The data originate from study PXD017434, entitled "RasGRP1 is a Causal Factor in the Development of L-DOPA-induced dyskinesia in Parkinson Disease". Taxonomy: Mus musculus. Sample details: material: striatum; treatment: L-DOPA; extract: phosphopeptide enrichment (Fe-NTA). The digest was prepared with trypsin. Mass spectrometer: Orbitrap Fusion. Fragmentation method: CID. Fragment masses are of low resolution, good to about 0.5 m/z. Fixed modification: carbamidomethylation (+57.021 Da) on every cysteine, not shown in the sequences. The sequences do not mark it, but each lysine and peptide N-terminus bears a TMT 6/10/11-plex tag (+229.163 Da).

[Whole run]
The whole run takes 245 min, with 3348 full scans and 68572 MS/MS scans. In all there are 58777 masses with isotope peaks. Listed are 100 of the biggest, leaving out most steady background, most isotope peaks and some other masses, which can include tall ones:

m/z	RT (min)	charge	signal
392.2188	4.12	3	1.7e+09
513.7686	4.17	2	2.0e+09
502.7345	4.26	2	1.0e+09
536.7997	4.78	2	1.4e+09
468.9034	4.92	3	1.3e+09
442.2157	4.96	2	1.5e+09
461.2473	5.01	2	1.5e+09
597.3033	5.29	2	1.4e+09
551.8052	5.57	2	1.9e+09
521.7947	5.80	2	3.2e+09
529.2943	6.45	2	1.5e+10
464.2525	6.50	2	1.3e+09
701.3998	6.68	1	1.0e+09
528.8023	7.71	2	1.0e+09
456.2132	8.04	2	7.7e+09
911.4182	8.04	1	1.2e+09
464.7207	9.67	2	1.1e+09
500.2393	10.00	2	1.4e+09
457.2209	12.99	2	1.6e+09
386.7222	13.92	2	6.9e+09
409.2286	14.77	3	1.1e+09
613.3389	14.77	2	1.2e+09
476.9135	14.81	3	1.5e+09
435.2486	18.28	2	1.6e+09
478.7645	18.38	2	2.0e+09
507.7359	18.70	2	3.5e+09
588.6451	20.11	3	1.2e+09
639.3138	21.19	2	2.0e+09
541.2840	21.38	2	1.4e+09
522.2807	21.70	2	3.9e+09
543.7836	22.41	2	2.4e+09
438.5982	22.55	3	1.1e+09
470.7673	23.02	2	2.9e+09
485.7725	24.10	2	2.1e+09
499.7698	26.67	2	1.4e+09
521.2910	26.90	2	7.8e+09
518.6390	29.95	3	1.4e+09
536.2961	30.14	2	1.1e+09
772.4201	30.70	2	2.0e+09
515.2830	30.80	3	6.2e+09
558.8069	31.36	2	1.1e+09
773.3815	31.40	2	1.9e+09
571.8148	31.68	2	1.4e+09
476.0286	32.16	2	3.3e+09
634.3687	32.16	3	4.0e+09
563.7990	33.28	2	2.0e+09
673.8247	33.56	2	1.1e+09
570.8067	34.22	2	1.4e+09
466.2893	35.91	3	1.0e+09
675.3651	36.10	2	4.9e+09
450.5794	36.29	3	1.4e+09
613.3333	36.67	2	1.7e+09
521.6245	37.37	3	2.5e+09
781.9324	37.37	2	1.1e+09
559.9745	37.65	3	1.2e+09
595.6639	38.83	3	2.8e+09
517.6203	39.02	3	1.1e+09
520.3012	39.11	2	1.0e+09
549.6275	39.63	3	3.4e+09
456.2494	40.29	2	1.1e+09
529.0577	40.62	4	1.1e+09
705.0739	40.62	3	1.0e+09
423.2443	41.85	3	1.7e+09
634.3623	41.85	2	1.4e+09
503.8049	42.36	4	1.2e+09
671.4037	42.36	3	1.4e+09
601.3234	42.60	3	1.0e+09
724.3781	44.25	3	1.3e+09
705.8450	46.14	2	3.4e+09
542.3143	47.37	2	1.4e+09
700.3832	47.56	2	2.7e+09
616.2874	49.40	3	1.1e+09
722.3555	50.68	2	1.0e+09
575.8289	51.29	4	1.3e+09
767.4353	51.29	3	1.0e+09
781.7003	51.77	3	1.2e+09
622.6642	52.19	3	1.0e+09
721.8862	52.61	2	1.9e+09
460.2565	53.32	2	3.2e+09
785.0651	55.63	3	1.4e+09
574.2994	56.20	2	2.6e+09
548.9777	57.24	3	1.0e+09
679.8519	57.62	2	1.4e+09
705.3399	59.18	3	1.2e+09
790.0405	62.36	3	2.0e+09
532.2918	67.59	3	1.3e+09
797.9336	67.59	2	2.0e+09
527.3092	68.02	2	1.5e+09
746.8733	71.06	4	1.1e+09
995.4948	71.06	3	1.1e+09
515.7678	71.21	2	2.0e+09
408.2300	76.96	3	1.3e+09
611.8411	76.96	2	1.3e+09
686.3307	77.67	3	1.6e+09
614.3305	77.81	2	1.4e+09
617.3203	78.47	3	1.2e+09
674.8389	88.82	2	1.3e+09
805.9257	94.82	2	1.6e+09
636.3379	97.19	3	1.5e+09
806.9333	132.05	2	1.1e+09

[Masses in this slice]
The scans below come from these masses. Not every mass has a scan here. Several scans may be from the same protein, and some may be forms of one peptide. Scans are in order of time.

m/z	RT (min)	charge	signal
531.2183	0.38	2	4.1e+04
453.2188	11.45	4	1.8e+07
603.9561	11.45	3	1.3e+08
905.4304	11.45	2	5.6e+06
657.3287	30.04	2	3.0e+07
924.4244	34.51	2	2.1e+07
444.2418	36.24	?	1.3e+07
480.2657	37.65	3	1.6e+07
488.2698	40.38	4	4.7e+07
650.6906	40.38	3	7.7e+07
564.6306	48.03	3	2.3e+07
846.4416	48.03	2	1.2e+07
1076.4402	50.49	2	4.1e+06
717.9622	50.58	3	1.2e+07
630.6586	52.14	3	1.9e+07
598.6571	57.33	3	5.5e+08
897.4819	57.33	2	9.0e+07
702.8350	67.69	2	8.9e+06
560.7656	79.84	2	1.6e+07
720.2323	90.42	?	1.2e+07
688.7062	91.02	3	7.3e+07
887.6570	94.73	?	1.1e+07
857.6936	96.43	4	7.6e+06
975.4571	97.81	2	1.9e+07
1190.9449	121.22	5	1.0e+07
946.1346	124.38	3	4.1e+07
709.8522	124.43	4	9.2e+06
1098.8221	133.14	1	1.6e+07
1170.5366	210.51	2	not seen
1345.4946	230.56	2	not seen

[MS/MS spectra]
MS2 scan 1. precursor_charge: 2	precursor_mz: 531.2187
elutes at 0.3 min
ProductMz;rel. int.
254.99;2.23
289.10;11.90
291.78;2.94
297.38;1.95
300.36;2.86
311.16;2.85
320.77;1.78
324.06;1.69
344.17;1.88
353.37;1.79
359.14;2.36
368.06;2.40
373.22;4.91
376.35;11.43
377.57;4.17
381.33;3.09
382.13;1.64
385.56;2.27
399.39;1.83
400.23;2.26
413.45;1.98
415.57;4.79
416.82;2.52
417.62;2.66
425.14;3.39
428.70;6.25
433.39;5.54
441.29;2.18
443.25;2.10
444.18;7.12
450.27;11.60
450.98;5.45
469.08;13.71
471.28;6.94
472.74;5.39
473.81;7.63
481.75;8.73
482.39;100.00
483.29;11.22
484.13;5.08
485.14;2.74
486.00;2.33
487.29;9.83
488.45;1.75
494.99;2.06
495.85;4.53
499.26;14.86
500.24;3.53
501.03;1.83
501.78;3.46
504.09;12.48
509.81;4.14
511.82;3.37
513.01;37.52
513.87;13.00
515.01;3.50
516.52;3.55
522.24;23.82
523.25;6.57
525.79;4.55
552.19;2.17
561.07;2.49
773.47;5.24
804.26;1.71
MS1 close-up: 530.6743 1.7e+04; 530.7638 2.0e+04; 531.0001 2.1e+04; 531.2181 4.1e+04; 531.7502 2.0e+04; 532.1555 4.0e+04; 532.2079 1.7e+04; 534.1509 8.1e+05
Ranking: none found

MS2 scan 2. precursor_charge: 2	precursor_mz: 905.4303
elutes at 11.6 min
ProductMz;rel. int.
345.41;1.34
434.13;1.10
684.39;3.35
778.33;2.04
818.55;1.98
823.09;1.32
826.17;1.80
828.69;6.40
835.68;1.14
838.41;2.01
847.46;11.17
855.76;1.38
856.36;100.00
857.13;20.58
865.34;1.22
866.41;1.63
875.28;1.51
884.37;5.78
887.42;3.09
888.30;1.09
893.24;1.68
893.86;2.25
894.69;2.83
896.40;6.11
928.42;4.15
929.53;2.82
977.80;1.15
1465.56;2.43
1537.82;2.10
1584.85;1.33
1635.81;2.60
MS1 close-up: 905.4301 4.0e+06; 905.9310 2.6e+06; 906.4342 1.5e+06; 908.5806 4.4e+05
Ranking:
  DKGS(ph)PHSEGSDR | 0.90
Peak annotations: 434.13 [y_4+]; 828.69 [b_4-H3PO4+]; 856.36 [parent-H3PO4++]; 866.41 [y_8-H2O+]; 884.37 [y_8+]; 896.40 [parent-H2O++]; 1465.56 [y_11+]; 1537.82 [b_11-H3PO4+]; 1635.81 [b_11+]

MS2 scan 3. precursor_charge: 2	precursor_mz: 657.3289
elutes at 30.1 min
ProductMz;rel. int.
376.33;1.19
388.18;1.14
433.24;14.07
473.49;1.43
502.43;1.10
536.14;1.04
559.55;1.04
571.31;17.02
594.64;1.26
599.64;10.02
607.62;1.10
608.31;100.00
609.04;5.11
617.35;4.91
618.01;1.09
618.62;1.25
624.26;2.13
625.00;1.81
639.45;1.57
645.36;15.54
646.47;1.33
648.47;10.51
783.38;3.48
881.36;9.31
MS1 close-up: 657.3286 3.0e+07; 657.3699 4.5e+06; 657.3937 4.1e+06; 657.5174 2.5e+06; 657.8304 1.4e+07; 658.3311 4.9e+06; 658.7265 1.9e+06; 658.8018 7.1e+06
Ranking:
  SANS(ph)PDGK | 0.99
Peak annotations: 433.24 [y_2+]; 571.31 [b_4-H3PO4+]; 608.31 [parent-H3PO4++]; 645.36 [y_4+]; 646.47 [y_4+ iso1]; 648.47 [parent-H2O++]; 783.38 [b_6-H3PO4+]; 881.36 [b_6+]

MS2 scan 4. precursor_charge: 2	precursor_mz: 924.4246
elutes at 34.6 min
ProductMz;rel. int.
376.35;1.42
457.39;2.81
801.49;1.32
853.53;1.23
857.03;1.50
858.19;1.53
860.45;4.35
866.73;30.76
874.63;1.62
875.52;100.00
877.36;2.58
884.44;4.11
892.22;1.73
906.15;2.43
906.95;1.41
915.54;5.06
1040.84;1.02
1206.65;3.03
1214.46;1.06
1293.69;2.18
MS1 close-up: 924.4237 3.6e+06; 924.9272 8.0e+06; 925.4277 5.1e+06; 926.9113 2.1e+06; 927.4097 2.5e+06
Ranking:
  TGS(ph)STNNNEEEK | 0.55
  T(ph)GSSTNNNEEEK | 0.35
  TGSS(ph)TNNNEEEK | 0.05
Peak annotations for the first candidate: 376.35 [y_1+]; 457.39 [b_3-H3PO4+]; 860.45 [y_5-NH3+]; 875.52 [parent-H3PO4++]; 877.36 [y_5+]; 915.54 [parent-H2O++]; 1206.65 [y_8+]; 1214.46 [b_9+]; 1293.69 [y_9+]

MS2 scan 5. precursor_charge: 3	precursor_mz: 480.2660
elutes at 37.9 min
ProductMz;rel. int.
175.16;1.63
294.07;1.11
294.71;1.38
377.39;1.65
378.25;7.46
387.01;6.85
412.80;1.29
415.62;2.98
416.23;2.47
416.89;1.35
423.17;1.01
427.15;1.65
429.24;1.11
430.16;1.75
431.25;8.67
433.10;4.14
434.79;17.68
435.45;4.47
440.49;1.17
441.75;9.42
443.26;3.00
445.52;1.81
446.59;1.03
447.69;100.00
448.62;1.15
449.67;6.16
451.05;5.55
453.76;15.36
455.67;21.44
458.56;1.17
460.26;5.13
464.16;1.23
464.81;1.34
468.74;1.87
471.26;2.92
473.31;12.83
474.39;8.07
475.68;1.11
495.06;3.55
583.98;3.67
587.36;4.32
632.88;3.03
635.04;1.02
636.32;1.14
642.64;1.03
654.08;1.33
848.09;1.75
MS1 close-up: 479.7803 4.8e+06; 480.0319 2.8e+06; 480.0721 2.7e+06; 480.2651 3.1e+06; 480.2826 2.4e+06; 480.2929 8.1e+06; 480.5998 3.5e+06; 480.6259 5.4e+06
Ranking: unknown

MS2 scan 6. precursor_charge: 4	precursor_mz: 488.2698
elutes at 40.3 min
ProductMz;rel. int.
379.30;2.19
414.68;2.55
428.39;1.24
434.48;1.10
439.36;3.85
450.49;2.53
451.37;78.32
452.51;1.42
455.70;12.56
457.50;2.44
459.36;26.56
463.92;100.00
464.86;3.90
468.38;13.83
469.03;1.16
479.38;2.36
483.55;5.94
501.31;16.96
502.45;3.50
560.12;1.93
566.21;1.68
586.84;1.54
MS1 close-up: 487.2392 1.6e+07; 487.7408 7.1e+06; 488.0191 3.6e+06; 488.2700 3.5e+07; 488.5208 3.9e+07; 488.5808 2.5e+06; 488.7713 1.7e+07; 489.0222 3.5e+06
Ranking:
  REIEAPKS(ph)PGTAR | 0.85
Peak annotations: 379.30 [b_4++]; 451.37 [b_8-H3PO4+++]; 463.92 [parent-H3PO4++++]; 501.31 [y_5+]; 502.45 [y_5+ iso1]

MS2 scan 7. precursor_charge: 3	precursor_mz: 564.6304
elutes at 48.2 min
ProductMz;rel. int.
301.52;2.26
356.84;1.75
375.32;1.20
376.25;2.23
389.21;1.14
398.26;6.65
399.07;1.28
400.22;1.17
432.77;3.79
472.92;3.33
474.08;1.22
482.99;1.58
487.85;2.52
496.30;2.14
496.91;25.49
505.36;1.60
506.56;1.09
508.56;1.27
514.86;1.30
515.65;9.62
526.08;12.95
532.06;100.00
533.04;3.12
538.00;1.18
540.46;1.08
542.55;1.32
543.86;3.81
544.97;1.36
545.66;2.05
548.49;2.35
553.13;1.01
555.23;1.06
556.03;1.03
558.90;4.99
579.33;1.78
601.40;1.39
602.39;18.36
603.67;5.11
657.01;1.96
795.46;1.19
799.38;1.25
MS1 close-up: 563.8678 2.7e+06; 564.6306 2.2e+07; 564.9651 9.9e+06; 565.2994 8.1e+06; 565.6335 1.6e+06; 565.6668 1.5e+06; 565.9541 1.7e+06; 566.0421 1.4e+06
Ranking:
  IVHSES(ph)QPEK | 0.95
Peak annotations: 376.25 [y_1+]; 398.26 [b_5++]; 432.77 [b_6-H3PO4++]; 472.92 [b_6-H2O++]; 496.91 [b_7-H3PO4++]; 532.06 [parent-H3PO4+++]; 558.90 [parent-H2O+++]; 602.39 [y_3+]

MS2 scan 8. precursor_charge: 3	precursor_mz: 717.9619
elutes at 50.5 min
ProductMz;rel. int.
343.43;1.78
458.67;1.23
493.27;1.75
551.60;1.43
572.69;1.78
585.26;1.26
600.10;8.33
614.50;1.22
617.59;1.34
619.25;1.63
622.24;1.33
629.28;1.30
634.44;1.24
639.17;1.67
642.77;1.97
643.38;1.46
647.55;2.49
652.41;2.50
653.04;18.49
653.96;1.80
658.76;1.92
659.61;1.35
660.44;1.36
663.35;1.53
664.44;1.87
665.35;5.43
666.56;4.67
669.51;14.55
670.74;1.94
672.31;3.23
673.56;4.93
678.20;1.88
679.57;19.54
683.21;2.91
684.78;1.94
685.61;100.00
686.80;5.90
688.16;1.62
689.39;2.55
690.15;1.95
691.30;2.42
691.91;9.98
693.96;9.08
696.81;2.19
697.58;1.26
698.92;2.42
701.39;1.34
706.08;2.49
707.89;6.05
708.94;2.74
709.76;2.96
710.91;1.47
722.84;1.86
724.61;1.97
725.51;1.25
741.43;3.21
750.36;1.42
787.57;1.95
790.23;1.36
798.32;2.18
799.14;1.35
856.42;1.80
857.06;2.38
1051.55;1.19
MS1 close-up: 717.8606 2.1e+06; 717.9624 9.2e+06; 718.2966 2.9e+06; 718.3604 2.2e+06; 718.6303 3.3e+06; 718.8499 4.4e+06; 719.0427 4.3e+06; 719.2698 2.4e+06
Ranking:
  CS(ph)LQREDS(ph)DGGTGGPAR | 0.95
Peak annotations: 600.10 [y_12++ or b_7++]; 652.41 [b_3-H2O+]; 672.31 [y_8+]; 683.21 [b_8++]; 685.61 [parent-H3PO4+++]; 691.91 [b_9-H3PO4++]

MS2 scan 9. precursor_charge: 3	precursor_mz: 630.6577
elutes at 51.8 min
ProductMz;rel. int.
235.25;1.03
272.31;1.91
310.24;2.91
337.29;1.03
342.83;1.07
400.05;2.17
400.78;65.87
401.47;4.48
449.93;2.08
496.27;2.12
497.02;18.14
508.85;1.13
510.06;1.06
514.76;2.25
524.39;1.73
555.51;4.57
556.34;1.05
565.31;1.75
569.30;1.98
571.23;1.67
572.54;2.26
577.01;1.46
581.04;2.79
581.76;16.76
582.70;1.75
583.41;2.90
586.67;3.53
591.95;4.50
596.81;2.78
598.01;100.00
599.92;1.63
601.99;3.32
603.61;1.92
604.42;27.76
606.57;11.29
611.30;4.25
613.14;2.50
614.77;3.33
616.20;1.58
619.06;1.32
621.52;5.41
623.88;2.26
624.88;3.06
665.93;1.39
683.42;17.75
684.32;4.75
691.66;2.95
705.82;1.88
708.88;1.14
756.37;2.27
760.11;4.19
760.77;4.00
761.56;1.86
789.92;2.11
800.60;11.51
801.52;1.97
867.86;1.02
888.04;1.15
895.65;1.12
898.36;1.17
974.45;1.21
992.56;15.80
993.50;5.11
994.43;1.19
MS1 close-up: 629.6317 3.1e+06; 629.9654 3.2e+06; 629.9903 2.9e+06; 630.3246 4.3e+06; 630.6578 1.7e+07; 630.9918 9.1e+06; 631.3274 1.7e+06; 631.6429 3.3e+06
Ranking:
  RHPPT(ph)PPDPSGGLPR | 0.99
Peak annotations: 400.78 [b_5-H3PO4++]; 497.02 [y_10++]; 555.51 [b_8-H3PO4++]; 598.01 [parent-H3PO4+++]; 604.42 [b_8++]; 624.88 [parent-H2O+++]; 683.42 [y_7+]; 800.60 [b_5-H3PO4+]; 801.52 [b_5-H3PO4+ iso1]; 992.56 [y_10+]; 993.50 [y_10+ iso1]

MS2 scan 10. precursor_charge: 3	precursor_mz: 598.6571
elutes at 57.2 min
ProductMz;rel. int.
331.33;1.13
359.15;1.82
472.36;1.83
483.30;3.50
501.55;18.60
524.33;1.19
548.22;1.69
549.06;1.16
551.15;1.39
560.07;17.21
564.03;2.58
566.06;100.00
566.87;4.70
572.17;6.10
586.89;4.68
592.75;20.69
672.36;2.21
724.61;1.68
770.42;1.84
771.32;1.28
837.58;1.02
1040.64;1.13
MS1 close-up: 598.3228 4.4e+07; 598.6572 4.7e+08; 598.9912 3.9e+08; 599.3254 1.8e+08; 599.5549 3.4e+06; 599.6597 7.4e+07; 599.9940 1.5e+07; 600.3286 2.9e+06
Ranking:
  EIEAPKS(ph)PGTAR | 0.95
  EIEAPKSPGT(ph)AR | 0.05
Peak annotations for the first candidate: 483.30 [y_5-H2O+]; 501.55 [y_5+]; 564.03 [b_6++]; 566.06 [parent-H3PO4+++]; 592.75 [parent-H2O+++]; 672.36 [b_4+]

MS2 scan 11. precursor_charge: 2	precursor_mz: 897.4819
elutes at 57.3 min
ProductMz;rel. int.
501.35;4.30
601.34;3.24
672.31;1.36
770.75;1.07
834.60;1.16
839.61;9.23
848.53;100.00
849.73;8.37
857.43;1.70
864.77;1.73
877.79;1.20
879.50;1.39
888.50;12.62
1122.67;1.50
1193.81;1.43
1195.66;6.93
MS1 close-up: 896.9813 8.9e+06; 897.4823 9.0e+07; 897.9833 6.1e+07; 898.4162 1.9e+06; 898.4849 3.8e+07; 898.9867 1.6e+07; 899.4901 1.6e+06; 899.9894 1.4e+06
Ranking:
  EIEAPKS(ph)PGTAR | 0.90
Peak annotations: 501.35 [y_5+]; 601.34 [b_3+]; 848.53 [parent-H3PO4++]; 888.50 [parent-H2O++]; 1195.66 [b_7-H3PO4+]

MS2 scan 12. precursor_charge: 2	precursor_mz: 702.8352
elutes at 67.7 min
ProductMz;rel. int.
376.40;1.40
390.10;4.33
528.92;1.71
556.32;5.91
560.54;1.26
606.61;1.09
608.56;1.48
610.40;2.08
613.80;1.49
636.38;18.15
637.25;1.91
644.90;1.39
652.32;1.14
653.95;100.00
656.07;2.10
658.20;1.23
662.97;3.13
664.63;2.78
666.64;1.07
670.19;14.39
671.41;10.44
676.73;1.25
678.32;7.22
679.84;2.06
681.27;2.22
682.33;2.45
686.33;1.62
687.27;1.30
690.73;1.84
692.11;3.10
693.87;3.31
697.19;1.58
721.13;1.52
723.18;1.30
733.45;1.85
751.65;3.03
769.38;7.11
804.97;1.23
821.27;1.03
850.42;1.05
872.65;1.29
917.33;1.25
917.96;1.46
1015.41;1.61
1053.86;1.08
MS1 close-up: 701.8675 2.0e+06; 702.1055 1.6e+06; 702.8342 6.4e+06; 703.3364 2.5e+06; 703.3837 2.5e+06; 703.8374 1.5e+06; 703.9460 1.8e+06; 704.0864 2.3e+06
Ranking:
  CPS(ph)DPYK | 0.99
Peak annotations: 390.10 [b_1+]; 556.32 [b_3-H3PO4+]; 636.38 [y_3+]; 637.25 [y_3+ iso1]; 653.95 [parent-H3PO4++]; 693.87 [parent-H2O++]; 769.38 [b_4+]

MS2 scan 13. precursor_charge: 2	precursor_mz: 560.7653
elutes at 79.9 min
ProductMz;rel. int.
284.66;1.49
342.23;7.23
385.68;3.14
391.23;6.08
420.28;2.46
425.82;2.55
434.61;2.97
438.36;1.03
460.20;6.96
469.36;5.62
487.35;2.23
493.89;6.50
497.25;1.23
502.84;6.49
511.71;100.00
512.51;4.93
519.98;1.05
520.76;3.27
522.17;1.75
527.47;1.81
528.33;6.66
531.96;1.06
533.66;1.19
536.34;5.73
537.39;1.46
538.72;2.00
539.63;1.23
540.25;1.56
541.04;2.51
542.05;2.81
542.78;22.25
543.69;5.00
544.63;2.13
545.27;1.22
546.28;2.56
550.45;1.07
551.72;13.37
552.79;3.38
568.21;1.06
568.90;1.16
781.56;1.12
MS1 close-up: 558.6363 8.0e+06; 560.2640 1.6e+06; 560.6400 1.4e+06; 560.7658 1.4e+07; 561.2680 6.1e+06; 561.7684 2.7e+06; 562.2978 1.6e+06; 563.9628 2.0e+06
Ranking: not identified

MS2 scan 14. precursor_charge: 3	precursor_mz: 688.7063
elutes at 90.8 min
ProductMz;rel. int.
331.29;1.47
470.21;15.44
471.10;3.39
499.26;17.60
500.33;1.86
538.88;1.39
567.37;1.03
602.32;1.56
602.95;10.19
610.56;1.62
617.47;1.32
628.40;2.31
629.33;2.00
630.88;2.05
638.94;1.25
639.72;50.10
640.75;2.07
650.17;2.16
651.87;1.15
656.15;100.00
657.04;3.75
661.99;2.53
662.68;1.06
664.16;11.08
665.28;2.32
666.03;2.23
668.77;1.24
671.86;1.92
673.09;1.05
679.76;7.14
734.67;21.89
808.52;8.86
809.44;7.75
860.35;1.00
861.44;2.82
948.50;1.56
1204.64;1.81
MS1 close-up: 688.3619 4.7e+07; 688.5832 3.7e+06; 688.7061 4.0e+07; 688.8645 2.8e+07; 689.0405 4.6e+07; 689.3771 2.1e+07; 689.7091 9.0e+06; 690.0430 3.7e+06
Ranking:
  KEFGGVGAPPS(ph)PGVAR | 0.90
Peak annotations: 499.26 [y_5+]; 500.33 [y_5+ iso1]; 602.95 [b_8++]; 656.15 [parent-H3PO4+++]; 734.67 [b_11-H3PO4++]; 860.35 [y_8+]; 861.44 [b_14-H3PO4++]; 1204.64 [b_8+]

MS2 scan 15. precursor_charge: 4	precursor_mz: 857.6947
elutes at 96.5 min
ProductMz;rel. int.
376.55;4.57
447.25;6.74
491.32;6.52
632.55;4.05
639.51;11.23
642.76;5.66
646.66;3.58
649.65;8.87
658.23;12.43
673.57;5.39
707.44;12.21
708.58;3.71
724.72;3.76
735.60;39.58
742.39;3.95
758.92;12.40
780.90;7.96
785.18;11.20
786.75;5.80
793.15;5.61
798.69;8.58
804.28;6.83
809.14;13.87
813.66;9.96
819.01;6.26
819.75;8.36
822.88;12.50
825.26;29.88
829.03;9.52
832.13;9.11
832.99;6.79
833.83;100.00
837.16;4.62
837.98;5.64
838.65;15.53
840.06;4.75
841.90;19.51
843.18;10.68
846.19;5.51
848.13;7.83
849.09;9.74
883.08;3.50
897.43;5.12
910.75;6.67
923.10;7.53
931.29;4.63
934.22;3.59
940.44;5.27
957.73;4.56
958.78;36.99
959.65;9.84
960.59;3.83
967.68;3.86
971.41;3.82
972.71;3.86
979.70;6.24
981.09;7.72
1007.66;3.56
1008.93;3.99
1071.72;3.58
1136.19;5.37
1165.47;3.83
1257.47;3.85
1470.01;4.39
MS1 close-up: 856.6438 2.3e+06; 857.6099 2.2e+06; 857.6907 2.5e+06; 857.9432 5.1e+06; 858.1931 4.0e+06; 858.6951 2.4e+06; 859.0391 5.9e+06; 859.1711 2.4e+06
Ranking:
  ENDM(ox)S(ph)PSNNVVPIHVPPTTENKPK | 0.70
  ENDM(ox)SPS(ph)NNVVPIHVPPTTENKPK | 0.20
Peak annotations for the first candidate: 639.51 [y_13+++]; 658.23 [b_10-H3PO4++ or b_9++]; 707.44 [b_10++ or a_4+]; 735.60 [y_9++ or b_4+]; 785.18 [y_10++]; 804.28 [b_5-H3PO4+]; 813.66 [y_3-NH3+]; 843.18 [y_19+++]; 931.29 [b_15-H3PO4++]; 958.78 [y_13++]; 979.70 [b_16-H3PO4++]

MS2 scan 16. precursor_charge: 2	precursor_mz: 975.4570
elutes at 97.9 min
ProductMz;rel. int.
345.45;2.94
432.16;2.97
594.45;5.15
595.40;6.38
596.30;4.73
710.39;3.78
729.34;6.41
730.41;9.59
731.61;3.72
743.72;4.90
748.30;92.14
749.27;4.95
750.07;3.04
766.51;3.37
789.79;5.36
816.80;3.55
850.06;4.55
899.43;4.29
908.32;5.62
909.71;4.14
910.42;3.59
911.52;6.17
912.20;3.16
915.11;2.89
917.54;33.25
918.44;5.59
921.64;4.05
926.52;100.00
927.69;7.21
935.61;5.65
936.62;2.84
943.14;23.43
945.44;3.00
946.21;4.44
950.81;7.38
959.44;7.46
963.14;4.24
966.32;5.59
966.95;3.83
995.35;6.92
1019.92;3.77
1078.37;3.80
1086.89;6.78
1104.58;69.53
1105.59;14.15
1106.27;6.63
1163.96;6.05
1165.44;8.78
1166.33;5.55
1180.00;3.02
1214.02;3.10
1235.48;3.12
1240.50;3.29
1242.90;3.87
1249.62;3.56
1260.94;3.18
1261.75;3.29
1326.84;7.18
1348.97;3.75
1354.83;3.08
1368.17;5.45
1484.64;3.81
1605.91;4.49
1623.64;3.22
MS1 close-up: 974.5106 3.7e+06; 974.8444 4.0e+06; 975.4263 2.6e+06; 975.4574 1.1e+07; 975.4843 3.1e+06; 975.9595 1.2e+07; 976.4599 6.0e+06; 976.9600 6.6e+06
Ranking:
  DSCSS(ph)PPSLNYGK | 0.75
  DSCS(ph)SPPSLNYGK | 0.15
Peak annotations for the first candidate: 432.16 [b_2+]; 710.39 [y_4+]; 748.30 [b_5-H3PO4+]; 749.27 [b_5-H3PO4+ iso1]; 910.42 [y_6+]; 926.52 [parent-H3PO4++]; 943.14 [b_6+]; 1104.58 [y_8+]; 1105.59 [y_8+ iso1]; 1240.50 [b_9+]; 1605.91 [y_12+]

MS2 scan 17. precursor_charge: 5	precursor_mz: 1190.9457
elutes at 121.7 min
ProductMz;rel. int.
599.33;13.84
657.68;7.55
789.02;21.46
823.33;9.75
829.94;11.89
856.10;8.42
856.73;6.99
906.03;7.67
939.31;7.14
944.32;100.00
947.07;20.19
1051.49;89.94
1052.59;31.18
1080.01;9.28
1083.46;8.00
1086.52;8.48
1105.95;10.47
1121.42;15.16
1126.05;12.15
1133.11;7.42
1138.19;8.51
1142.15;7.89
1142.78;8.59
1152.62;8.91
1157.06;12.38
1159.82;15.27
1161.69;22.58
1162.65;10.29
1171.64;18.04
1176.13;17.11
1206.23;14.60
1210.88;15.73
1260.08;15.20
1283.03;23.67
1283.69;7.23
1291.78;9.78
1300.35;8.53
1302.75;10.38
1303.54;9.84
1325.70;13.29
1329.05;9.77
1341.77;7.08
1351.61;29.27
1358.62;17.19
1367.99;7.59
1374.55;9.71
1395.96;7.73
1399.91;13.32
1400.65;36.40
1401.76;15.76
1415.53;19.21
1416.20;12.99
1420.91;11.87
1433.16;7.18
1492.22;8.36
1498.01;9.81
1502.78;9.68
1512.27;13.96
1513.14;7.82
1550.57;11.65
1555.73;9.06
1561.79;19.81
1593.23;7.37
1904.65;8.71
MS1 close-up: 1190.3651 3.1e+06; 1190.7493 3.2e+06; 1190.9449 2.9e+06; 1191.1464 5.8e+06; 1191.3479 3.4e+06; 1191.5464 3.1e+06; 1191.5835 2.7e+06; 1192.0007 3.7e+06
Ranking: no confident match

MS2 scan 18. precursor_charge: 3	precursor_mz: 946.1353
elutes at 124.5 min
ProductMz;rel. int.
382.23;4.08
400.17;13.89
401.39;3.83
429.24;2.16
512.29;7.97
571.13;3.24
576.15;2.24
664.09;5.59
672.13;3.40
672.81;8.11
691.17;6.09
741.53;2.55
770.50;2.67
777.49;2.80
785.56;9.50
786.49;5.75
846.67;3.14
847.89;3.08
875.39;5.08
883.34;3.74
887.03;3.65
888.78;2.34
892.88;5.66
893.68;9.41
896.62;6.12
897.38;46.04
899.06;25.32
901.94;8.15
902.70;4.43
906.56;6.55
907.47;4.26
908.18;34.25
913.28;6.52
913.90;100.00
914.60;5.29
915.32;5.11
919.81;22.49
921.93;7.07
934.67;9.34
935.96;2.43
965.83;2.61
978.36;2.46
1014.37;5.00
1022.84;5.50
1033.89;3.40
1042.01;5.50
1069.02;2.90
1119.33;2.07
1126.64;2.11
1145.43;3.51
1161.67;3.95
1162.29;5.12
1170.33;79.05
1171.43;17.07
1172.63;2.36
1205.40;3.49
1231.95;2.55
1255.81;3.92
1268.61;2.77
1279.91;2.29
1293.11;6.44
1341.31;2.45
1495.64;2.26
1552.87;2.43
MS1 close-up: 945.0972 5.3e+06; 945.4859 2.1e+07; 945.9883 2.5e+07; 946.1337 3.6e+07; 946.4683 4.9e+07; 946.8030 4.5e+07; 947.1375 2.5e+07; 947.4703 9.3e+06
Ranking:
  TS(ph)PCQSPTVPEYSAPSLPIRPSR | 0.85
Peak annotations: 400.17 [b_2-H3PO4+]; 672.81 [y_12++]; 785.56 [y_14++]; 883.34 [b_5+]; 899.06 [b_14-H2O++]; 908.18 [b_14++]; 913.90 [parent-H3PO4+++]; 1170.33 [y_21++]

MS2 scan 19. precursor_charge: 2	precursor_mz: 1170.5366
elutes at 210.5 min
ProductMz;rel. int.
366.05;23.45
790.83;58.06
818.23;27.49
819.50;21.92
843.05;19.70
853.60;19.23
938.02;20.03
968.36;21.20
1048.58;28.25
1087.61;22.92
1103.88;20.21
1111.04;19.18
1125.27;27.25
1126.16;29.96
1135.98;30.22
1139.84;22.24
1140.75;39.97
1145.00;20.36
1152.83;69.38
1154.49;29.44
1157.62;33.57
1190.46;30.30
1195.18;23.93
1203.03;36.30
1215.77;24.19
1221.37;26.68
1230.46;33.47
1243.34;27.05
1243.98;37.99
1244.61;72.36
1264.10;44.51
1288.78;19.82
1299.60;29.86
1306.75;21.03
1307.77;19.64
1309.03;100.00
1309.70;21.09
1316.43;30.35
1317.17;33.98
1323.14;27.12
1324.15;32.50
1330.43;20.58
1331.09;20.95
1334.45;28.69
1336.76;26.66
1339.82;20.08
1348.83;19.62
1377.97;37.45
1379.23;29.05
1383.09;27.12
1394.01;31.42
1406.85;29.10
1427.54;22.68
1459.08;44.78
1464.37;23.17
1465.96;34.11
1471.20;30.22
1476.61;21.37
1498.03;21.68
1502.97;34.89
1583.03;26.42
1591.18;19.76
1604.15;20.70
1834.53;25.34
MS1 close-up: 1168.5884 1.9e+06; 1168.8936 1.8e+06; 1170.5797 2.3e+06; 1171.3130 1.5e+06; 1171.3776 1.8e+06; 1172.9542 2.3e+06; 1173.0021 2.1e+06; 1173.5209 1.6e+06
Ranking: unidentified

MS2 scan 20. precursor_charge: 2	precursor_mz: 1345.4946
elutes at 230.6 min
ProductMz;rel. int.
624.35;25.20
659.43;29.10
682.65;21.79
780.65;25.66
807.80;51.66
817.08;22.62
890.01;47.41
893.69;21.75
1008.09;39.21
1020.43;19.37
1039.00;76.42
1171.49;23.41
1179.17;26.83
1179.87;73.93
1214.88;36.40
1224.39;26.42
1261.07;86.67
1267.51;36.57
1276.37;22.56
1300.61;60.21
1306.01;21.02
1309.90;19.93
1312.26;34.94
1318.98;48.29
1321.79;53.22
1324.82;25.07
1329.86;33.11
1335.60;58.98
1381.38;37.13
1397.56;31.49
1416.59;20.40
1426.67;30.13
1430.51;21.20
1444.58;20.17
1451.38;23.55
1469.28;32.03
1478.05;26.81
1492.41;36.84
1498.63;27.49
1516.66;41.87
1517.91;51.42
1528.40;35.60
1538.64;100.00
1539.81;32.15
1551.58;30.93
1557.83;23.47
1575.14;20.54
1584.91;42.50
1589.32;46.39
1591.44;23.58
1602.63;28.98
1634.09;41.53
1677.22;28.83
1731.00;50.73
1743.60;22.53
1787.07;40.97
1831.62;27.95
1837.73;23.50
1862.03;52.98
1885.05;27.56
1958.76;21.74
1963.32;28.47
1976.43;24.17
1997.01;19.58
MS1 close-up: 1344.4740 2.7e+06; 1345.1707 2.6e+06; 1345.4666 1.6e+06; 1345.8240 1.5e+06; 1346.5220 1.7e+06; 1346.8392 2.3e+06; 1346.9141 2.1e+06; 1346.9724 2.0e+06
Ranking: unassigned

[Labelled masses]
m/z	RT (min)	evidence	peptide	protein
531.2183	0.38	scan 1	unlabelled	-
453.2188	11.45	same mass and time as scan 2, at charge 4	DKGS(ph)PHSEGSDR	Grin2a
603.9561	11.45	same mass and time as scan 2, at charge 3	DKGS(ph)PHSEGSDR	Grin2a
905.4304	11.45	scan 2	DKGS(ph)PHSEGSDR	Grin2a
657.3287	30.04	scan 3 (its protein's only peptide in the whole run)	SANS(ph)PDGK	Eef2 (rests on one peptide)
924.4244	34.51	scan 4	TGS(ph)STNNNEEEK (site uncertain)	Gabbr1
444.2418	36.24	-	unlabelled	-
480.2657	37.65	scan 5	unlabelled	-
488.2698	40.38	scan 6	REIEAPKS(ph)PGTAR	Synj1
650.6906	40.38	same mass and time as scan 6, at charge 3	REIEAPKS(ph)PGTAR	Synj1
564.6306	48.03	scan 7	IVHSES(ph)QPEK	Shroom2
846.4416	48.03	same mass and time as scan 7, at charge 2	IVHSES(ph)QPEK	Shroom2
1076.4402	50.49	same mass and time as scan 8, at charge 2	CS(ph)LQREDS(ph)DGGTGGPAR	Ttc9b
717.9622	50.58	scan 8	CS(ph)LQREDS(ph)DGGTGGPAR	Ttc9b
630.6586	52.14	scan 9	RHPPT(ph)PPDPSGGLPR	Gabbr1
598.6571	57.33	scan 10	EIEAPKS(ph)PGTAR (site uncertain)	Synj1
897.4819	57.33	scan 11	EIEAPKS(ph)PGTAR	Synj1
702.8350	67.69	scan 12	CPS(ph)DPYK	Grin2a
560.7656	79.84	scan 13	unlabelled	-
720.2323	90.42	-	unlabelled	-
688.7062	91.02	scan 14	KEFGGVGAPPS(ph)PGVAR	Synj1
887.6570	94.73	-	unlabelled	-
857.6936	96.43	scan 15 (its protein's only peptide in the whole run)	ENDM(ox)S(ph)PSNNVVPIHVPPTTENKPK (site uncertain)	Rab11a (rests on one peptide)
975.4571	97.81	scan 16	DSCSS(ph)PPSLNYGK (site uncertain)	Shroom2
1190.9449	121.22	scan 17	unlabelled	-
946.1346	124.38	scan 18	TS(ph)PCQSPTVPEYSAPSLPIRPSR	Synj1
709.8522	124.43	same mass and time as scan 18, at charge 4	TS(ph)PCQSPTVPEYSAPSLPIRPSR	Synj1
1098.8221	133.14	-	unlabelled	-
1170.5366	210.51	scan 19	unlabelled	-
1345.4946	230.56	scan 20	unlabelled	-

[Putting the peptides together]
- Scans 2 and 12: 2 peptides of Glutamate receptor ionotropic, NMDA 2A (Grin2a, P35436). These scans cover residues 1195-1206 and 1382-1388 of its 1464 residues.
- Scans 4 and 9: 2 peptides of Gamma-aminobutyric acid type B receptor subunit 1 (Gabbr1, Q9WV18). These scans cover residues 875-886 and 925-939 of its 960 residues.
- Scans 6, 10, 11, 14 and 18: 4 peptides of Synaptojanin-1 (Synj1, Q8CHC4). These scans cover residues 1048-1070 and 1137-1165 of its 1574 residues.
- Scans 7 and 16: 2 peptides of Protein Shroom2 (Shroom2, A2ALU4). These scans cover residues 1084-1093 and 1161-1173 of its 1481 residues.